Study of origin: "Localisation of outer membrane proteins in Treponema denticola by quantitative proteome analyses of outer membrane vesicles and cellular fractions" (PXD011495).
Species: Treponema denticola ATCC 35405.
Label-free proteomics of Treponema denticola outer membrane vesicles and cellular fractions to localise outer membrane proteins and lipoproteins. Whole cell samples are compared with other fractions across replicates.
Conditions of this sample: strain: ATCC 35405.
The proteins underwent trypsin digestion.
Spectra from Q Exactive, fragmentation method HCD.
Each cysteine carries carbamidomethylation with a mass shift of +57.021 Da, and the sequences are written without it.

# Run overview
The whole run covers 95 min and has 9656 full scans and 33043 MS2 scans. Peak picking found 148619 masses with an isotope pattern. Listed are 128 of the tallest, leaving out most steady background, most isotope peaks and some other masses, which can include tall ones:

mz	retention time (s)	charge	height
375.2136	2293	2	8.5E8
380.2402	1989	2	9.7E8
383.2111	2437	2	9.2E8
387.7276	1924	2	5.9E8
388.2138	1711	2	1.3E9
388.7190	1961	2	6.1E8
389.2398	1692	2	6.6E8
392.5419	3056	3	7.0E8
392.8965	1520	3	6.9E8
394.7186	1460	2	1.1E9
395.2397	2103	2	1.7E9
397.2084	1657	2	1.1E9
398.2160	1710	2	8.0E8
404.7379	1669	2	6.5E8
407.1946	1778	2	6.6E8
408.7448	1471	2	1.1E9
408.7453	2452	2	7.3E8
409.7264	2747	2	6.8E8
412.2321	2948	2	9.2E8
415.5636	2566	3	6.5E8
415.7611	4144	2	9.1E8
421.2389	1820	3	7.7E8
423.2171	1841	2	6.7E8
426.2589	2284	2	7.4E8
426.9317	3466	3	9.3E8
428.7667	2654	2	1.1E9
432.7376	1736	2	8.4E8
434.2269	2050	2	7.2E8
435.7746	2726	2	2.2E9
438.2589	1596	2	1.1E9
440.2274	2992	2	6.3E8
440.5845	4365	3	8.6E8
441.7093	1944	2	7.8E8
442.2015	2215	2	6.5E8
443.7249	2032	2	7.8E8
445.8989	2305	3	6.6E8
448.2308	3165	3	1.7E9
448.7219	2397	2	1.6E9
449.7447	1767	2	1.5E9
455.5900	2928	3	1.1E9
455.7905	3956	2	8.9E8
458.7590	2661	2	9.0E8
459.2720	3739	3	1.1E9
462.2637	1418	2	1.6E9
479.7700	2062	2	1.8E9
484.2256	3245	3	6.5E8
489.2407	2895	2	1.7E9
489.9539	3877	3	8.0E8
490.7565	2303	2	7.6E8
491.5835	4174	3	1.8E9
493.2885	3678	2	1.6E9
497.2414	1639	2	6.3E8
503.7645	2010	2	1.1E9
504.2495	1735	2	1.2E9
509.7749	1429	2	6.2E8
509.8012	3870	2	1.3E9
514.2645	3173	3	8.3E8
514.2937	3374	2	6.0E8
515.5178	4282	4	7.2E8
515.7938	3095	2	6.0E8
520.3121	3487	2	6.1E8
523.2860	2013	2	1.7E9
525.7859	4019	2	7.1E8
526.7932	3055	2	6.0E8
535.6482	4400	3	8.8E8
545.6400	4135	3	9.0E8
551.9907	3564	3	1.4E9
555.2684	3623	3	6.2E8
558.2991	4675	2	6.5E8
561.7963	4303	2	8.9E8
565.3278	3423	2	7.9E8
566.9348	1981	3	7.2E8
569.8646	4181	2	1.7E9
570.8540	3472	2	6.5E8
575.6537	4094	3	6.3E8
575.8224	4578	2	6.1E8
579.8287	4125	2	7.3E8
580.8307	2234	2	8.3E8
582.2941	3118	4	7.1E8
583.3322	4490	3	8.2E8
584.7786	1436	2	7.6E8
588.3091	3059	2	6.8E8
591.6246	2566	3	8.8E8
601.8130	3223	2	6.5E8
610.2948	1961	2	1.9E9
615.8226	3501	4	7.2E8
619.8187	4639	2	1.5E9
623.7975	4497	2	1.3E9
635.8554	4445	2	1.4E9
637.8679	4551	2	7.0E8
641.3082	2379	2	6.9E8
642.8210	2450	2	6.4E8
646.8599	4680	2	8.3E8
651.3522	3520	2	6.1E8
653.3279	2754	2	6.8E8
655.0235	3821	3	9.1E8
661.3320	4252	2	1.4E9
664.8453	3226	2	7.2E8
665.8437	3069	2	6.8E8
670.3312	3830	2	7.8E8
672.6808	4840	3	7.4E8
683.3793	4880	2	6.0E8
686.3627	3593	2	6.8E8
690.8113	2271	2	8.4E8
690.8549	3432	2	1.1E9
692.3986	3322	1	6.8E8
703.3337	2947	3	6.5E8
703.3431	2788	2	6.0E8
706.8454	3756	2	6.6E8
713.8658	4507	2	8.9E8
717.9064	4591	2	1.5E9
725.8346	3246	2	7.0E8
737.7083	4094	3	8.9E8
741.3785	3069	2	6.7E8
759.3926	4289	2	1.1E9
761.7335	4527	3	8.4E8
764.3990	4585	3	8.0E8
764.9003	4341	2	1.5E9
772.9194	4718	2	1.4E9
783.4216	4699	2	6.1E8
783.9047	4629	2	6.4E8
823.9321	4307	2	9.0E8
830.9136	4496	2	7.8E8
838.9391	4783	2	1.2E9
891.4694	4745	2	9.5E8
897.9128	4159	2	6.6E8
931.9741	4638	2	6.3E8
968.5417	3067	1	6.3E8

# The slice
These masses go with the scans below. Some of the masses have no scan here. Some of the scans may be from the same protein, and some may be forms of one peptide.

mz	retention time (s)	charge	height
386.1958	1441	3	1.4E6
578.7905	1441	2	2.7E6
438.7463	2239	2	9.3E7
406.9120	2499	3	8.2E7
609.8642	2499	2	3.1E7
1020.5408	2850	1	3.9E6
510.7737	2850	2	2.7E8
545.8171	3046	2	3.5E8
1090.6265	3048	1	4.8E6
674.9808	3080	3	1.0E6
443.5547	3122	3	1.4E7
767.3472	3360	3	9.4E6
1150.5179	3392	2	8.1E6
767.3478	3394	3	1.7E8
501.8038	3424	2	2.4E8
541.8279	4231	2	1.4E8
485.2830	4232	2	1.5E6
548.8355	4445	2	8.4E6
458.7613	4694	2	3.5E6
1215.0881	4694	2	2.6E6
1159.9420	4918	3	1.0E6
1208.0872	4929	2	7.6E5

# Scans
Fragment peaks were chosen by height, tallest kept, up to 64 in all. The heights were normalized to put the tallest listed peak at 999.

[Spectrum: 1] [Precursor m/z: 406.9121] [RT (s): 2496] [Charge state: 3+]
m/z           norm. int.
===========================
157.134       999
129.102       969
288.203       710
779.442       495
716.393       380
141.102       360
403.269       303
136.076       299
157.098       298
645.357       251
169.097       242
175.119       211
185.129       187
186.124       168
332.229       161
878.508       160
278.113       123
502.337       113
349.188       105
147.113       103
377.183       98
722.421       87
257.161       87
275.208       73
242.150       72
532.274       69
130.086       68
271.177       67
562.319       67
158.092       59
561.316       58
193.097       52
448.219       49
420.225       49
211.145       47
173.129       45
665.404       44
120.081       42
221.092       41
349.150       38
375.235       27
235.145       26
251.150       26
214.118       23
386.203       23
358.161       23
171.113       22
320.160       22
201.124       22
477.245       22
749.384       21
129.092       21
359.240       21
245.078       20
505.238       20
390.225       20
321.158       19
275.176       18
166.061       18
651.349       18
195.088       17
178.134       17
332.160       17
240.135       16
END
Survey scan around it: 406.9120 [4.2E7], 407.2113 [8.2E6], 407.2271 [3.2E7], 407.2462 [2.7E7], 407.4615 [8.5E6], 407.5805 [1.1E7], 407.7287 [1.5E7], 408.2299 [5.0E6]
Ion assignments:
mz,ion
147.113,y1
275.208,y2
332.229,y3
403.269,y4
502.337,y5
665.404,y6
722.421,y7
779.442,y8
390.225,y8++
878.508,y9
185.129,b2
242.150,b3
129.102,y1-H2O
130.086,y1-NH3
157.134,a2
214.118,int(VGG)
257.161,int(AGK)
278.113,int(GGY)
320.160,int(GYV)
377.183,int(VGGY)
136.076,immonium Y
Sequences that fit:
* AIGVVGGYVAGKK, probability 99%

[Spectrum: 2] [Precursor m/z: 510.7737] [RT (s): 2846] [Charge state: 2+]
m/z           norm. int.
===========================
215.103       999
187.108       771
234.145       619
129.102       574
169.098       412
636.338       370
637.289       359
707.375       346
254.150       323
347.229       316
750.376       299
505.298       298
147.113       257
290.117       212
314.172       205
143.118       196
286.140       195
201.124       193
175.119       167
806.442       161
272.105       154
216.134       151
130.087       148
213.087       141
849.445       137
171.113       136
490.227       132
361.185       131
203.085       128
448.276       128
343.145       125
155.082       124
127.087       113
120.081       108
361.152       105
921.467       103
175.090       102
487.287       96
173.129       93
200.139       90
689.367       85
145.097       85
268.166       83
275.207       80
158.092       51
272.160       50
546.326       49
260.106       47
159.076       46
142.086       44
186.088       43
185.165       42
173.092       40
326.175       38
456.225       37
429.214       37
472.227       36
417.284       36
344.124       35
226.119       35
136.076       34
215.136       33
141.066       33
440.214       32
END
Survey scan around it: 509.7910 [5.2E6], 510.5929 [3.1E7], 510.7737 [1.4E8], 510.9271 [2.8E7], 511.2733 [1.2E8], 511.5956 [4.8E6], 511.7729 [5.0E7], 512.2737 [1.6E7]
Ion assignments:
mz,ion
147.113,y1
234.145,y2
347.229,y3
448.276,y4
505.298,y5
636.338,y6
707.375,y7
806.442,y8
921.467,y9
215.103,b2
314.172,b3
129.102,y1-H2O
130.087,y1-NH3
216.134,y2-H2O
487.287,y5-H2O
689.367,y7-H2O
187.108,a2
141.066,int(GT-H2O)
143.118,int(VA-CO)
159.076,int(GT)
171.113,int(VA)
173.129,int(LS-CO)
175.090,int(AM-CO)
201.124,int(LS)
203.085,int(AM)
254.150,int(GTL-H2O)
260.106,int(AMG)
272.105,int(MGT-H2O)
272.160,int(GTL)
286.140,int(DVA)
290.117,int(MGT)
361.152,int(AMGT)
Sequences that fit:
* VDVAMGTLSK, probability 99%

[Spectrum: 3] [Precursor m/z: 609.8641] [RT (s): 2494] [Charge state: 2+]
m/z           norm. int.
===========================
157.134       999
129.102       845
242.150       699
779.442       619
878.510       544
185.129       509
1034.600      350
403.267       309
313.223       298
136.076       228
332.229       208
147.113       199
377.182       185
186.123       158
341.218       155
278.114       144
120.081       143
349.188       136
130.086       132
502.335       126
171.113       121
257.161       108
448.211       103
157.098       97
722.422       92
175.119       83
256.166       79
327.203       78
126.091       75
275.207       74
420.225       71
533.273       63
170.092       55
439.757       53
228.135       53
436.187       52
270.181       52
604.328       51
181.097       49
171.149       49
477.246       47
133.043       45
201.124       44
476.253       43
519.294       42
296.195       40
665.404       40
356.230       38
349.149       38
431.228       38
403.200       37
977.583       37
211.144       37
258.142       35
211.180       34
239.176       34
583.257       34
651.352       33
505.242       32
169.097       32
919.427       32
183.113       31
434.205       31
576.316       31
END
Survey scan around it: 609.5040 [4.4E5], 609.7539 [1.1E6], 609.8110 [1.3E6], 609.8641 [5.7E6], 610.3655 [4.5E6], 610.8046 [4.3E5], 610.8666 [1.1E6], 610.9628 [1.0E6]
Same neutral mass as scan 1, in a different charge state and at about the same time. Shared peaks include scan 1's y2, y3, y4, y5, y6, y7, y8 and y9.
Ion assignments:
mz,ion
147.113,y1
275.207,y2
332.229,y3
403.267,y4
502.335,y5
665.404,y6
722.422,y7
779.442,y8
878.510,y9
439.757,y9++
977.583,y10
1034.600,y11
185.129,b2
242.150,b3
341.218,b4
129.102,y1-H2O
130.086,y1-NH3
157.134,a2
313.223,a4
157.098,int(GV)
171.113,int(IG)
186.123,int(GK)
228.135,int(VAG)
256.166,int(GVV)
257.161,int(AGK)
270.181,int(IGV)
278.114,int(GGY)
356.230,int(VAGK)
377.182,int(VGGY)
136.076,immonium Y
Sequences that fit:
* AIGVVGGYVAGKK, probability 99%

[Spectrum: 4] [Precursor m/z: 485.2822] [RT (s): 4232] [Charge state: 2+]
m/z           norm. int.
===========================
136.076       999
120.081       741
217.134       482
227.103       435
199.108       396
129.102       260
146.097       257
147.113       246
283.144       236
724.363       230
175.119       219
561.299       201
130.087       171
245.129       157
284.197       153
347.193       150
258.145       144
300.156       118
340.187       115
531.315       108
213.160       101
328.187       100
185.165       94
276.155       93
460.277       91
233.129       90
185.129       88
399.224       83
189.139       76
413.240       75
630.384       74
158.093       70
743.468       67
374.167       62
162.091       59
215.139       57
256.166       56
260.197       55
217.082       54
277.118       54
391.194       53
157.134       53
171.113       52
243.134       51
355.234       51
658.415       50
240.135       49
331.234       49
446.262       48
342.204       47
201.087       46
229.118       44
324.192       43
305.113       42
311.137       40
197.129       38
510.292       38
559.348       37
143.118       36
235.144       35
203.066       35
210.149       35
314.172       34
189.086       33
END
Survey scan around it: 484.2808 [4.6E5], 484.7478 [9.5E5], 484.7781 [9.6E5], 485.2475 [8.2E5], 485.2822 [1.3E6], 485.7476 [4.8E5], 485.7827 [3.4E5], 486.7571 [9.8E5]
Ion assignments:
mz,ion
147.113,y1
276.155,y2
347.193,y3
460.277,y4
531.315,y5
630.384,y6
743.468,y7
227.103,b2
340.187,b3
510.292,b5
129.102,y1-H2O
130.087,y1-NH3
258.145,y2-H2O
199.108,a2
256.166,int(ALA)
284.197,int(IVA)
314.172,int(LAE)
324.192,int(EIV-H2O)
342.204,int(EIV)
355.234,int(VALA)
413.240,int(EIVA)
Sequences that fit:
* PEIVALAEK, probability 90%

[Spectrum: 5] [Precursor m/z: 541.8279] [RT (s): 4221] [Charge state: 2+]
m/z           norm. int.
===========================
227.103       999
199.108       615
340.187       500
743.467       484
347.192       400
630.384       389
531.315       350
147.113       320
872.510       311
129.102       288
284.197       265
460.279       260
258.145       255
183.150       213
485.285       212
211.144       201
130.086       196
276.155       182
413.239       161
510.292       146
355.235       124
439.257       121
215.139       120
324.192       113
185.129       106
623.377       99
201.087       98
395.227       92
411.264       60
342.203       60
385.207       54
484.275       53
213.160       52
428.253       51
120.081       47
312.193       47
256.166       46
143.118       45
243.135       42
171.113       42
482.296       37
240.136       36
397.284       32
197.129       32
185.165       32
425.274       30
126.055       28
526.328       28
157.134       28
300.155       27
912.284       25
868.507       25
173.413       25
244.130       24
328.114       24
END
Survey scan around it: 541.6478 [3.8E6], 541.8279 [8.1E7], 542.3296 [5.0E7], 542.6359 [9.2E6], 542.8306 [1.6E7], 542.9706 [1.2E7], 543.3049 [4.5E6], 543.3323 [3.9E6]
Compared with scan 4, the neutral mass is about 113.09 Da heavier. The two peak together, so the shorter may have broken off the longer in the ion source. The peaks in common include scan 4's y1, y2, y3, y4, y5, y6 and y7. Moved by the same mass: that scan's b2 to 340.187 (b3 here), b5 to 623.377 (b6 here).
Ion assignments:
mz,ion
147.113,y1
276.155,y2
347.192,y3
460.279,y4
531.315,y5
630.384,y6
743.467,y7
872.510,y8
485.285,y9++
211.144,b2
340.187,b3
623.377,b6
129.102,y1-H2O
130.086,y1-NH3
258.145,y2-H2O
183.150,a2
312.193,a3
143.118,int(VA-CO)
157.134,int(AL-CO)
171.113,int(VA)
185.129,int(AL)
185.165,int(IV-CO)
199.108,int(PE-CO)
201.087,int(AE)
213.160,int(IV)
215.139,int(EI-CO)
227.103,int(PE)
243.135,int(EI)
256.166,int(ALA)
284.197,int(IVA)
324.192,int(EIV-H2O)
342.203,int(EIV)
355.235,int(VALA)
385.207,int(ALAE)
397.284,int(IVAL)
413.239,int(EIVA)
439.257,int(PEIV)
510.292,int(PEIVA)
Sequences that fit:
* LPEIVALAEK, probability 99%

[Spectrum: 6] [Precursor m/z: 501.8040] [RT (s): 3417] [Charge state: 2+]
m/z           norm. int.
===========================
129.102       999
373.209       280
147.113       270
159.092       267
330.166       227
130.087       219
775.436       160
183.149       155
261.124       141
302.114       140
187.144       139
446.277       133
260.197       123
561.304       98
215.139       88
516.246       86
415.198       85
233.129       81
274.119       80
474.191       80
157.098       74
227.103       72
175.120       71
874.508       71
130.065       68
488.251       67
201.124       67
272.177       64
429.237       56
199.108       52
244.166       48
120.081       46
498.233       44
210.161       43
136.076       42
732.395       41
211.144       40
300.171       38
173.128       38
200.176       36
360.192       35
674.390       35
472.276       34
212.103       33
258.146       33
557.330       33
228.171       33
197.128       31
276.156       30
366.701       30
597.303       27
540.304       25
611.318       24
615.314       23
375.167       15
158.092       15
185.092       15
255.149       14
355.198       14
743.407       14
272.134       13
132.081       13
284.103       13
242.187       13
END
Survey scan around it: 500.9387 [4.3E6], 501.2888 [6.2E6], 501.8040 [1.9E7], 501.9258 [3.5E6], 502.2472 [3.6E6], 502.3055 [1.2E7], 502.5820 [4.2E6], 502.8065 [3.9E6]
Ion assignments:
mz,ion
147.113,y1
260.197,y2
446.277,y3
561.304,y4
674.390,y5
775.436,y6
874.508,y7
228.171,b2
557.330,b5
743.407,b6
129.102,y1-H2O
130.087,y1-NH3
242.187,y2-H2O
210.161,b2-H2O
211.144,b2-NH3
540.304,b5-NH3
200.176,a2
330.166,int(TID)
415.198,int(IDW)
429.237,int(VTID)
516.246,int(TIDW)
159.092,immonium W
Sequences that fit:
* KVTIDWLK, probability 99%

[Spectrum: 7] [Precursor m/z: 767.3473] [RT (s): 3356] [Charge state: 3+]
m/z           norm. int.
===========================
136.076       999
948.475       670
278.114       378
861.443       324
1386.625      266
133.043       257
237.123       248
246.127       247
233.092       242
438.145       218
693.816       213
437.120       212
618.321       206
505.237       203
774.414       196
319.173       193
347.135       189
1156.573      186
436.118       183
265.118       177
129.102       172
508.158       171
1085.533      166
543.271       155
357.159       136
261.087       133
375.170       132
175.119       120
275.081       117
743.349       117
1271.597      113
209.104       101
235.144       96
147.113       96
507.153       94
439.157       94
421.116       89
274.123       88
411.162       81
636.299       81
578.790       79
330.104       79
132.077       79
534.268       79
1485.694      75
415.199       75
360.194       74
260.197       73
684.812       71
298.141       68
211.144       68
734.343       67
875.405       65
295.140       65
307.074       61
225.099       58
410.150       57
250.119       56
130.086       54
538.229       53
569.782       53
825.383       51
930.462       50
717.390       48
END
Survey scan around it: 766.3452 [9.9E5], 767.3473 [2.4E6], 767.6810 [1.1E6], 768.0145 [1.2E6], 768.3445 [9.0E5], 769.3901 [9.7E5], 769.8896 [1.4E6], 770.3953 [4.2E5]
Ion assignments:
mz,ion
175.119,y1
319.173,y3
505.237,y5
618.321,y6
717.390,y7
774.414,y8
861.443,y9
948.475,y10
1085.533,y11
543.271,y11++
1156.573,y12
578.790,y12++
1271.597,y13
636.299,y13++
1386.625,y14
693.816,y14++
1485.694,y15
743.349,y15++
875.405,y17++
278.114,b2
438.145,b3
930.462,y10-H2O
534.268,y11-H2O++
569.782,y12-H2O++
684.812,y14-H2O++
734.343,y15-H2O++
261.087,b2-NH3
421.116,b3-NH3
250.119,a2
410.150,a3
209.104,int(AH)
225.099,int(HS)
237.123,int(TY-CO)
246.127,int(CL-CO)
265.118,int(TY)
274.123,int(CL)
275.081,int(NC)
357.159,int(CLT-H2O)
375.170,int(CLT)
411.162,int(DAHS)
439.157,int(DDAH)
133.043,immonium C(cam)
136.076,immonium Y
Sequences that fit:
* YNCLTYVDDAHSSGVLGESGR, probability 99%

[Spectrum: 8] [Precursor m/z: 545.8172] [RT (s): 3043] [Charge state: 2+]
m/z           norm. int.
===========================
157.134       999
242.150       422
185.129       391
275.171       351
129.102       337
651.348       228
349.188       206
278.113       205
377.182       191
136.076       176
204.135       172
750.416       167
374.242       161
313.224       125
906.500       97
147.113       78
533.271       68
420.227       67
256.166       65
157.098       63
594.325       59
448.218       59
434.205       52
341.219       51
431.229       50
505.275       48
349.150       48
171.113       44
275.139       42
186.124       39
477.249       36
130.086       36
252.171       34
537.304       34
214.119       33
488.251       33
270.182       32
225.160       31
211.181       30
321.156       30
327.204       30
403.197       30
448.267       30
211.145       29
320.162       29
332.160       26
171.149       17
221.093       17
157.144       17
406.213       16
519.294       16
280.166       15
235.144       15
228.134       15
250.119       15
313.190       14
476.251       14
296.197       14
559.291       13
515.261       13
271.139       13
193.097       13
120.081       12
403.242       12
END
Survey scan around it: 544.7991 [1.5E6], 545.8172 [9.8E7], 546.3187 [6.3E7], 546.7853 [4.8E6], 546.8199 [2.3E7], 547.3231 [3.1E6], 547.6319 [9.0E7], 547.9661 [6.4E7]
Against scan 3, the neutral mass is about 128.09 Da lighter. The peaks in common include scan 3's b2, b3, b4 and y1. Moved by the same mass: that scan's y3 to 204.135 (y2 here), y4 to 275.171 (y3 here), y5 to 374.242 (y4 here), y6 to 537.304 (y5 here), y7 to 594.325 (y6 here).
Ion assignments:
mz,ion
147.113,y1
204.135,y2
275.171,y3
374.242,y4
537.304,y5
594.325,y6
651.348,y7
750.416,y8
906.500,y10
185.129,b2
242.150,b3
341.219,b4
129.102,y1-H2O
130.086,y1-NH3
186.124,y2-H2O
157.134,a2
313.224,a4
157.098,int(GV)
171.113,int(IG)
193.097,int(GY-CO)
214.119,int(VGG)
221.093,int(GY)
228.134,int(VAG)
256.166,int(GVV)
270.182,int(IGV)
278.113,int(GGY)
313.190,int(GVVG)
320.162,int(GYV)
377.182,int(VGGY)
136.076,immonium Y
Sequences that fit:
* AIGVVGGYVAGK, probability 99%

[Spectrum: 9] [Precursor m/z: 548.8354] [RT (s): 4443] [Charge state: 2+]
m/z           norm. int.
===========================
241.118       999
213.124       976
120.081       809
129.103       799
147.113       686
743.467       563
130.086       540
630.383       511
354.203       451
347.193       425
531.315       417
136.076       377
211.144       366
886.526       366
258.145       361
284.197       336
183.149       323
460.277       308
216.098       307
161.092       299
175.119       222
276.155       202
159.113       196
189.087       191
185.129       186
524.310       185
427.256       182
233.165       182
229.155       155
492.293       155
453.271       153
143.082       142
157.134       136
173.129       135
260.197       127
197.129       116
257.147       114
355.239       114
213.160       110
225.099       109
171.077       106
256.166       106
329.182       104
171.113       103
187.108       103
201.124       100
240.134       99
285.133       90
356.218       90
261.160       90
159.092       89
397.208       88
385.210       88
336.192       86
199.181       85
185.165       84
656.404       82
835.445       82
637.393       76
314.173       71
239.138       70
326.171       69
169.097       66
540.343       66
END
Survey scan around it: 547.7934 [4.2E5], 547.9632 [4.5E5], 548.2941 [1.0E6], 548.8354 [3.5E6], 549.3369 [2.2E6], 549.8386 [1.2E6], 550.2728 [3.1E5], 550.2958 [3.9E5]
Compared with scan 5, the neutral mass is about 14.02 Da heavier. The peaks in common include scan 5's b2, y1, y2, y3, y4, y5, y6 and y7. Moved by the same mass, divided by the ion's charge: that scan's b3 to 354.203, b6 to 637.393, y8 to 886.526, y9++ to 492.293.
Ion assignments:
mz,ion
147.113,y1
276.155,y2
347.193,y3
460.277,y4
531.315,y5
630.383,y6
743.467,y7
886.526,y8
492.293,y9++
211.144,b2
354.203,b3
637.393,b6
129.103,y1-H2O
130.086,y1-NH3
258.145,y2-H2O
329.182,y3-H2O
336.192,b3-H2O
183.149,a2
256.166,int(ALA)
284.197,int(IVA)
314.173,int(LAE)
356.218,int(E(+14.02)IV)
385.210,int(ALAE)
427.256,int(E(+14.02)IVA)
453.271,int(PE(+14.02)IV)
524.310,int(PE(+14.02)IVA)
Sequences that fit:
* LPE(+14.02)IVALAEK, probability 90%

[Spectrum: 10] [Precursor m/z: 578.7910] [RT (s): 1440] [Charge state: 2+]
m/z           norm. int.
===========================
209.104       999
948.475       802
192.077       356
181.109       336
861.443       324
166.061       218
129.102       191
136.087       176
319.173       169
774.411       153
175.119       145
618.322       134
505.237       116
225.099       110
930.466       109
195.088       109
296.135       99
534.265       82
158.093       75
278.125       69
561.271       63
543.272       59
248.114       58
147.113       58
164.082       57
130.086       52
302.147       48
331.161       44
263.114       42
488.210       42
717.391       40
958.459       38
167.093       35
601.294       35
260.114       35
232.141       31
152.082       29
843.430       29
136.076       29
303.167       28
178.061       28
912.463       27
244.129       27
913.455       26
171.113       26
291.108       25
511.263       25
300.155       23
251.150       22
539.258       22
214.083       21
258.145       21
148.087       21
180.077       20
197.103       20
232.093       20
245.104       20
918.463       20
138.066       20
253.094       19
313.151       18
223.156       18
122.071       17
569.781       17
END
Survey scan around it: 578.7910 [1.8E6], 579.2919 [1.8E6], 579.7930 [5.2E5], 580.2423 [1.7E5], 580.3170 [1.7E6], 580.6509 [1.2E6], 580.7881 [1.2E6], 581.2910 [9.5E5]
Against scan 7, the neutral mass is about 1143.45 Da lighter. Shared peaks include that scan's y3, y5, y6, y7, y8, y9, y10 and y11++.
Ion assignments:
mz,ion
175.119,y1
232.141,y2
319.173,y3
505.237,y5
618.322,y6
717.391,y7
774.411,y8
861.443,y9
948.475,y10
543.272,y11++
209.104,b2
296.135,b3
539.258,b6
158.093,y1-NH3
302.147,y3-NH3
488.210,y5-NH3
601.294,y6-NH3
843.430,y9-H2O
930.466,y10-H2O
534.265,y11-H2O++
278.125,b3-H2O
181.109,a2
511.263,a6
569.781,p-H2O++
171.113,int(LG)
197.103,int(HS-CO)
214.083,int(SSG-H2O)
225.099,int(HS)
232.093,int(SSG)
244.129,int(SGV)
300.155,int(LGE)
331.161,int(SSGV)
Sequences that fit:
* AHSSGVLGESGR, probability 99%

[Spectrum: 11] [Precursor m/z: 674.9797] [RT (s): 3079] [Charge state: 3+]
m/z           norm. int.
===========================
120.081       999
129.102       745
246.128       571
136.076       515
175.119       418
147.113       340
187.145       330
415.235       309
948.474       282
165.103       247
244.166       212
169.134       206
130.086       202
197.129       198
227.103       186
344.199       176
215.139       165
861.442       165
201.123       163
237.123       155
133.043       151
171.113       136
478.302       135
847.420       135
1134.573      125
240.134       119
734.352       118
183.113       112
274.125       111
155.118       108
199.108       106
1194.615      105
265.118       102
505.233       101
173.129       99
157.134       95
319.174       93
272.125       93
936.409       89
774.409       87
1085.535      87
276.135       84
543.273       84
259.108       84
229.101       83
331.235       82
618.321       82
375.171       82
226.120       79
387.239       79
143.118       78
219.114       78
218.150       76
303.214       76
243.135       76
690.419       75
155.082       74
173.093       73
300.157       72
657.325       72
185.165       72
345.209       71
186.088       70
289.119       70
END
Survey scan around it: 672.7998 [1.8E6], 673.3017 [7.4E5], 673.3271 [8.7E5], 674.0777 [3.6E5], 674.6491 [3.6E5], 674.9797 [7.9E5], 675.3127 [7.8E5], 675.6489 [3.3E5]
Compared with scan 7, this peptide measures about 277.10 Da lighter. The peaks in common include that scan's y3, y5, y6, y8, y9, y10, y11 and y11++.
Ion assignments:
mz,ion
175.119,y1
319.174,y3
505.233,y5
618.321,y6
774.409,y8
861.442,y9
948.474,y10
1085.535,y11
543.273,y11++
274.125,b2
375.171,b3
734.352,y15-H2O++
133.043,a1
246.128,a2
300.157,int(LGE)
136.076,immonium Y
Sequences that fit:
* CLTYVDDAHSSGVLGESGR, probability 99%

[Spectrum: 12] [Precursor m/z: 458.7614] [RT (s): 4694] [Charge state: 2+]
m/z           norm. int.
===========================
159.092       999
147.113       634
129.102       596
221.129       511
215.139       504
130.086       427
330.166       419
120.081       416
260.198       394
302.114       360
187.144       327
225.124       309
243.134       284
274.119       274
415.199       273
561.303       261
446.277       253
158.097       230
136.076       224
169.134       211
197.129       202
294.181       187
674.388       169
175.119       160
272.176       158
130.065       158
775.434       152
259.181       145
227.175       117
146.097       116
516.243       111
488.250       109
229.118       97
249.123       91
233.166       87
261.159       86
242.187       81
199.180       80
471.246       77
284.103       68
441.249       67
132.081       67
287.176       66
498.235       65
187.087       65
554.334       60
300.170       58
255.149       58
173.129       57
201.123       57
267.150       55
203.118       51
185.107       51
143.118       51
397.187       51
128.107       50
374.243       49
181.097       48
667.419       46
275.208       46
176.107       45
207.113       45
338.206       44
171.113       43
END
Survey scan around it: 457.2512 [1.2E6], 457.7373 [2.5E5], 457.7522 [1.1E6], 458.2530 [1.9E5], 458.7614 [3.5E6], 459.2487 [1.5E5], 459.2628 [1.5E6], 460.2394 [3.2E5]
Against scan 6, this peptide measures about 86.09 Da lighter. Shared peaks include scan 6's y1, y2, y3, y4, y5 and y6. Shifted by that mass: that scan's b5 to 471.246 (b4 here).
Ion assignments:
mz,ion
147.113,y1
260.198,y2
446.277,y3
561.303,y4
674.388,y5
775.434,y6
243.134,b2
471.246,b4
129.102,y1-H2O
130.086,y1-NH3
242.187,y2-H2O
225.124,b2-H2O
338.206,b3-H2O
215.139,a2
330.166,int(TID)
415.199,int(IDW)
516.243,int(TIDW)
159.092,immonium W
Sequences that fit:
* (+42.01)-VTIDWLK, probability 90%

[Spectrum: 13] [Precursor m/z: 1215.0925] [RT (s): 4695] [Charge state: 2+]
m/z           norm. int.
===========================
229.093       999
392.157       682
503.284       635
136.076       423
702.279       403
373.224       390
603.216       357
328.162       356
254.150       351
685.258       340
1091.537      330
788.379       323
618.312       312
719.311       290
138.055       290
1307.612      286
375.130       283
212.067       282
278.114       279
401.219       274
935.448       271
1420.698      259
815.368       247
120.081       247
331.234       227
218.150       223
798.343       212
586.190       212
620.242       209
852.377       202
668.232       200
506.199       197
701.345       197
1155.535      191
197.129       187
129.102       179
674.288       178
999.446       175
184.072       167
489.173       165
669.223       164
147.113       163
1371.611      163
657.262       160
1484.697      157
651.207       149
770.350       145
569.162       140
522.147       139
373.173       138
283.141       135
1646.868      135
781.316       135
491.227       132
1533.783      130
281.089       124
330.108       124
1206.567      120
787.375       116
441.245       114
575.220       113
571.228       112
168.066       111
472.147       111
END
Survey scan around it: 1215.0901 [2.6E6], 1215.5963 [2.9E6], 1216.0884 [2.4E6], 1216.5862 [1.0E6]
Ion assignments:
mz,ion
147.113,y1
218.150,y2
331.234,y3
503.284,y5
618.312,y6
852.377,y8
999.446,y9
1155.535,y11
1371.611,y13
1484.697,y14
229.093,b2
392.157,b3
506.199,b4
620.242,b5
719.311,b6
129.102,y1-H2O
701.345,y7-CH4SO
788.379,y8-CH4SO
935.448,y9-CH4SO
1091.537,y11-CH4SO
1307.612,y13-CH4SO
1420.698,y14-CH4SO
1533.783,y15-CH4SO
1646.868,y16-CH4SO
212.067,b2-NH3
375.130,b3-NH3
489.173,b4-NH3
603.216,b5-NH3
702.279,b6-NH3
815.368,b7-NH3
1206.567,p-NH3++
278.114,int(NY)
328.162,int(NNV)
373.173,int(TDGV)
441.245,int(NNVL)
491.227,int(YNNV)
120.081,immonium F
136.076,immonium Y
Sequences that fit:
* NNYNNVLIITDGVFSM(+15.99)DGDIAK, probability 99%

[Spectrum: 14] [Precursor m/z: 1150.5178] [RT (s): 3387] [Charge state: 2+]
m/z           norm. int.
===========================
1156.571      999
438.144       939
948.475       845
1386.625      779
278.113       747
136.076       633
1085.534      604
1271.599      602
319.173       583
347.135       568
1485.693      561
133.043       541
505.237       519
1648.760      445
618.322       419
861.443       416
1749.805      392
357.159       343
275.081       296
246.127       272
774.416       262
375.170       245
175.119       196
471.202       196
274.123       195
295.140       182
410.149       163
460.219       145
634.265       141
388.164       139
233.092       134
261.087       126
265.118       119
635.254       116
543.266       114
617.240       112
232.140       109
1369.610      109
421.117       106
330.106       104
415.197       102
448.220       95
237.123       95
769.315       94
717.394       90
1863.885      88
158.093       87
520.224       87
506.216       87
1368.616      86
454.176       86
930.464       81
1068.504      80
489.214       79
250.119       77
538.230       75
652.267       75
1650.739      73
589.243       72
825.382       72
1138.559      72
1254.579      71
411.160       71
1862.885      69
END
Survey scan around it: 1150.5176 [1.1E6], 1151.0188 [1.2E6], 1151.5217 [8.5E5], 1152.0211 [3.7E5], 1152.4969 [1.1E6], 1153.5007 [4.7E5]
Same neutral mass as scan 7, in a different charge state. Shared peaks include that scan's y9, y10, y11, y11++, y12, y13, y14 and y15.
Ion assignments:
mz,ion
175.119,y1
232.140,y2
319.173,y3
448.220,y4
505.237,y5
618.322,y6
717.394,y7
774.416,y8
861.443,y9
948.475,y10
1085.534,y11
543.266,y11++
1156.571,y12
1271.599,y13
1386.625,y14
1485.693,y15
1648.760,y16
1749.805,y17
1862.885,y18
278.113,b2
438.144,b3
158.093,y1-NH3
930.464,y10-H2O
1068.504,y11-NH3
1138.559,y12-H2O
1254.579,y13-NH3
1368.616,y14-H2O
1369.610,y14-NH3
261.087,b2-NH3
421.117,b3-NH3
634.265,b5-H2O
635.254,b5-NH3
250.119,a2
410.149,a3
237.123,int(TY-CO)
246.127,int(CL-CO)
265.118,int(TY)
274.123,int(CL)
275.081,int(NC)
357.159,int(CLT-H2O)
375.170,int(CLT)
388.164,int(NCL)
411.160,int(DAHS)
489.214,int(NCLT)
538.230,int(CLTY)
133.043,immonium C(cam)
136.076,immonium Y
1863.885,y18 isotope
Sequences that fit:
* YNCLTYVDDAHSSGVLGESGR, probability 99%

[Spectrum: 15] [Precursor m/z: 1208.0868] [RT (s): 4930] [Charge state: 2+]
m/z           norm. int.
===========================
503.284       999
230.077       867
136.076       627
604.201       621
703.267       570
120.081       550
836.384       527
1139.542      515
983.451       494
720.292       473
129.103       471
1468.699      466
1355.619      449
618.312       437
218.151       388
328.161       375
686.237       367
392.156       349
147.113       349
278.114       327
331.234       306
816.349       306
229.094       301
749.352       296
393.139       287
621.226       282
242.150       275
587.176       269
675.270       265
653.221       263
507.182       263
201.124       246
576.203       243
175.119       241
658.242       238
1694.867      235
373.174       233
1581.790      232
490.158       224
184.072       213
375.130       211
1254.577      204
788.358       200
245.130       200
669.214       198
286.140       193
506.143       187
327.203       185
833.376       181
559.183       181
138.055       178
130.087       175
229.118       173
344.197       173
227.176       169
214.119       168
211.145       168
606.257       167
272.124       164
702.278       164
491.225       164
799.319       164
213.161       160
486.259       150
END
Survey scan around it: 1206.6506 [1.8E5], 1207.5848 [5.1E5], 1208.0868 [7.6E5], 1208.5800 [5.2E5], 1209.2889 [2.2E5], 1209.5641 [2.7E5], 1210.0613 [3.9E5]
Ion assignments:
mz,ion
147.113,y1
218.151,y2
331.234,y3
503.284,y5
618.312,y6
749.352,y7
836.384,y8
983.451,y9
1139.542,y11
1254.577,y12
1355.619,y13
1468.699,y14
1581.790,y15
1694.867,y16
230.077,b2
393.139,b3
507.182,b4
621.226,b5
720.292,b6
833.376,b7
129.103,y1-H2O
130.087,y1-NH3
201.124,y2-NH3
486.259,y5-NH3
375.130,b3-H2O
490.158,b4-NH3
604.201,b5-NH3
702.278,b6-H2O
703.267,b6-NH3
816.349,b7-NH3
213.161,int(VL)
214.119,int(NV)
227.176,int(LI)
229.094,int(NN)
229.118,int(DI)
272.124,int(DGV)
278.114,int(YN)
286.140,int(GDI)
327.203,int(NVL)
328.161,int(NNV)
373.174,int(TDGV)
392.156,int(YNN)
491.225,int(YNNV)
120.081,immonium F
136.076,immonium Y
Sequences that fit:
* NN(+0.98)YNNVLIITDGVFSMDGDIAK with an M+1 precursor, probability 50%
* NNYN(+0.98)NVLIITDGVFSMDGDIAK with an M+1 precursor, probability 25%
* N(+0.98)NYNNVLIITDGVFSMDGDIAK with an M+1 precursor, probability 10%

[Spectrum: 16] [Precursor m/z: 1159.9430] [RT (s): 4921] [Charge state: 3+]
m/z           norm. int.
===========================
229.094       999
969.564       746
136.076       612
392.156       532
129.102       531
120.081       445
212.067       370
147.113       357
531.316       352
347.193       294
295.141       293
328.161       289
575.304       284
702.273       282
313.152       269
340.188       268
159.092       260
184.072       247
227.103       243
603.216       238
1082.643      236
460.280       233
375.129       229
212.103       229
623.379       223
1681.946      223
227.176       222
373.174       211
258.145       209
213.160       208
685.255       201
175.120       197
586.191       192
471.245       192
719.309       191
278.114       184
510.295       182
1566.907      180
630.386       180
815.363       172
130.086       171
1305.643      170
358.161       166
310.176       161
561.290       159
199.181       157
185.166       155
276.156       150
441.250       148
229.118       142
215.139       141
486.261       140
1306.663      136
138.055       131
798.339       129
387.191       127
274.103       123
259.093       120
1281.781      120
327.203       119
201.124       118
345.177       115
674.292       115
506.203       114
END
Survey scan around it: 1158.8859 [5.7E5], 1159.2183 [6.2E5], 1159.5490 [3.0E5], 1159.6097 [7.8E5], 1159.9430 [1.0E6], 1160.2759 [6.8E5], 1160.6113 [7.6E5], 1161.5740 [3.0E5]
Ion assignments:
mz,ion
147.113,y1
276.156,y2
347.193,y3
460.280,y4
531.316,y5
630.386,y6
969.564,y9
1082.643,y10
1281.781,y12
1566.907,y15
1681.946,y16
229.094,b2
392.156,b3
506.203,b4
719.309,b6
129.102,y1-H2O
130.086,y1-NH3
258.145,y2-H2O
212.067,b2-NH3
375.129,b3-NH3
603.216,b5-NH3
815.363,b7-NH3
185.166,int(VL-CO)
199.181,int(LI-CO)
201.124,int(DI-CO)
213.160,int(VL)
215.139,int(IT)
227.103,int(PE)
227.176,int(LI)
229.118,int(DI)
274.103,int(TDG)
278.114,int(NY)
327.203,int(NVL)
328.161,int(NNV)
340.188,int(LPE)
373.174,int(TDGV)
387.191,int(ITDG)
441.250,int(NNVL)
510.295,int(PEIVA)
623.379,int(PEIVAL)
120.081,immonium F
136.076,immonium Y
Sequences that fit:
* NNYNNVLIITDGVFSMDGDIAKLPEIVALAEK with an M+1 precursor, probability 90%

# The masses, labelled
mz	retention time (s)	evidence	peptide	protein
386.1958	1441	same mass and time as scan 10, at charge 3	AHSSGVLGESGR	TDE_2194
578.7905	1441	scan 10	AHSSGVLGESGR	TDE_2194
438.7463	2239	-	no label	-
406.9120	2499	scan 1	AIGVVGGYVAGKK	TDE_2194
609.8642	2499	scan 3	AIGVVGGYVAGKK	TDE_2194
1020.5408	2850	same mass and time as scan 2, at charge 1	VDVAMGTLSK	TDE_2194
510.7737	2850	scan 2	VDVAMGTLSK	TDE_2194
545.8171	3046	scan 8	AIGVVGGYVAGK	TDE_2194
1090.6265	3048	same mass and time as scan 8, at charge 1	AIGVVGGYVAGK	TDE_2194
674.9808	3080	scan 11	CLTYVDDAHSSGVLGESGR	TDE_2194
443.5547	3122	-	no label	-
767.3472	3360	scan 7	YNCLTYVDDAHSSGVLGESGR	TDE_2194
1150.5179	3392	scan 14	YNCLTYVDDAHSSGVLGESGR	TDE_2194
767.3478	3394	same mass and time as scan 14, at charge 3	YNCLTYVDDAHSSGVLGESGR	TDE_2194
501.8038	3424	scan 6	KVTIDWLK	TDE_2194
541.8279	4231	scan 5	LPEIVALAEK	TDE_2194
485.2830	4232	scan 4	PEIVALAEK	TDE_2194
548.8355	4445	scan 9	LPE(+14.02)IVALAEK	TDE_2194
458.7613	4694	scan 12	(+42.01)-VTIDWLK	TDE_2194
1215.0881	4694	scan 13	NNYNNVLIITDGVFSM(+15.99)DGDIAK	TDE_2194
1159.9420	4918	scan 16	NNYNNVLIITDGVFSMDGDIAKLPEIVALAEK with an M+1 precursor	TDE_2194
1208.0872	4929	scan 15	NN(+0.98)YNNVLIITDGVFSMDGDIAK with an M+1 precursor (uncertain)	TDE_2194

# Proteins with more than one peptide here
- Scans 1, 2, 3, 4, 5, 6, 7, 8, 9, 10, 11, 12, 13, 14, 15 and 16: 12 peptides of 8-amino-7-oxononanoate synthase (TDE_2194, Q73KM3). These scans cover residues 170-222 and 234-263 of its 395 residues.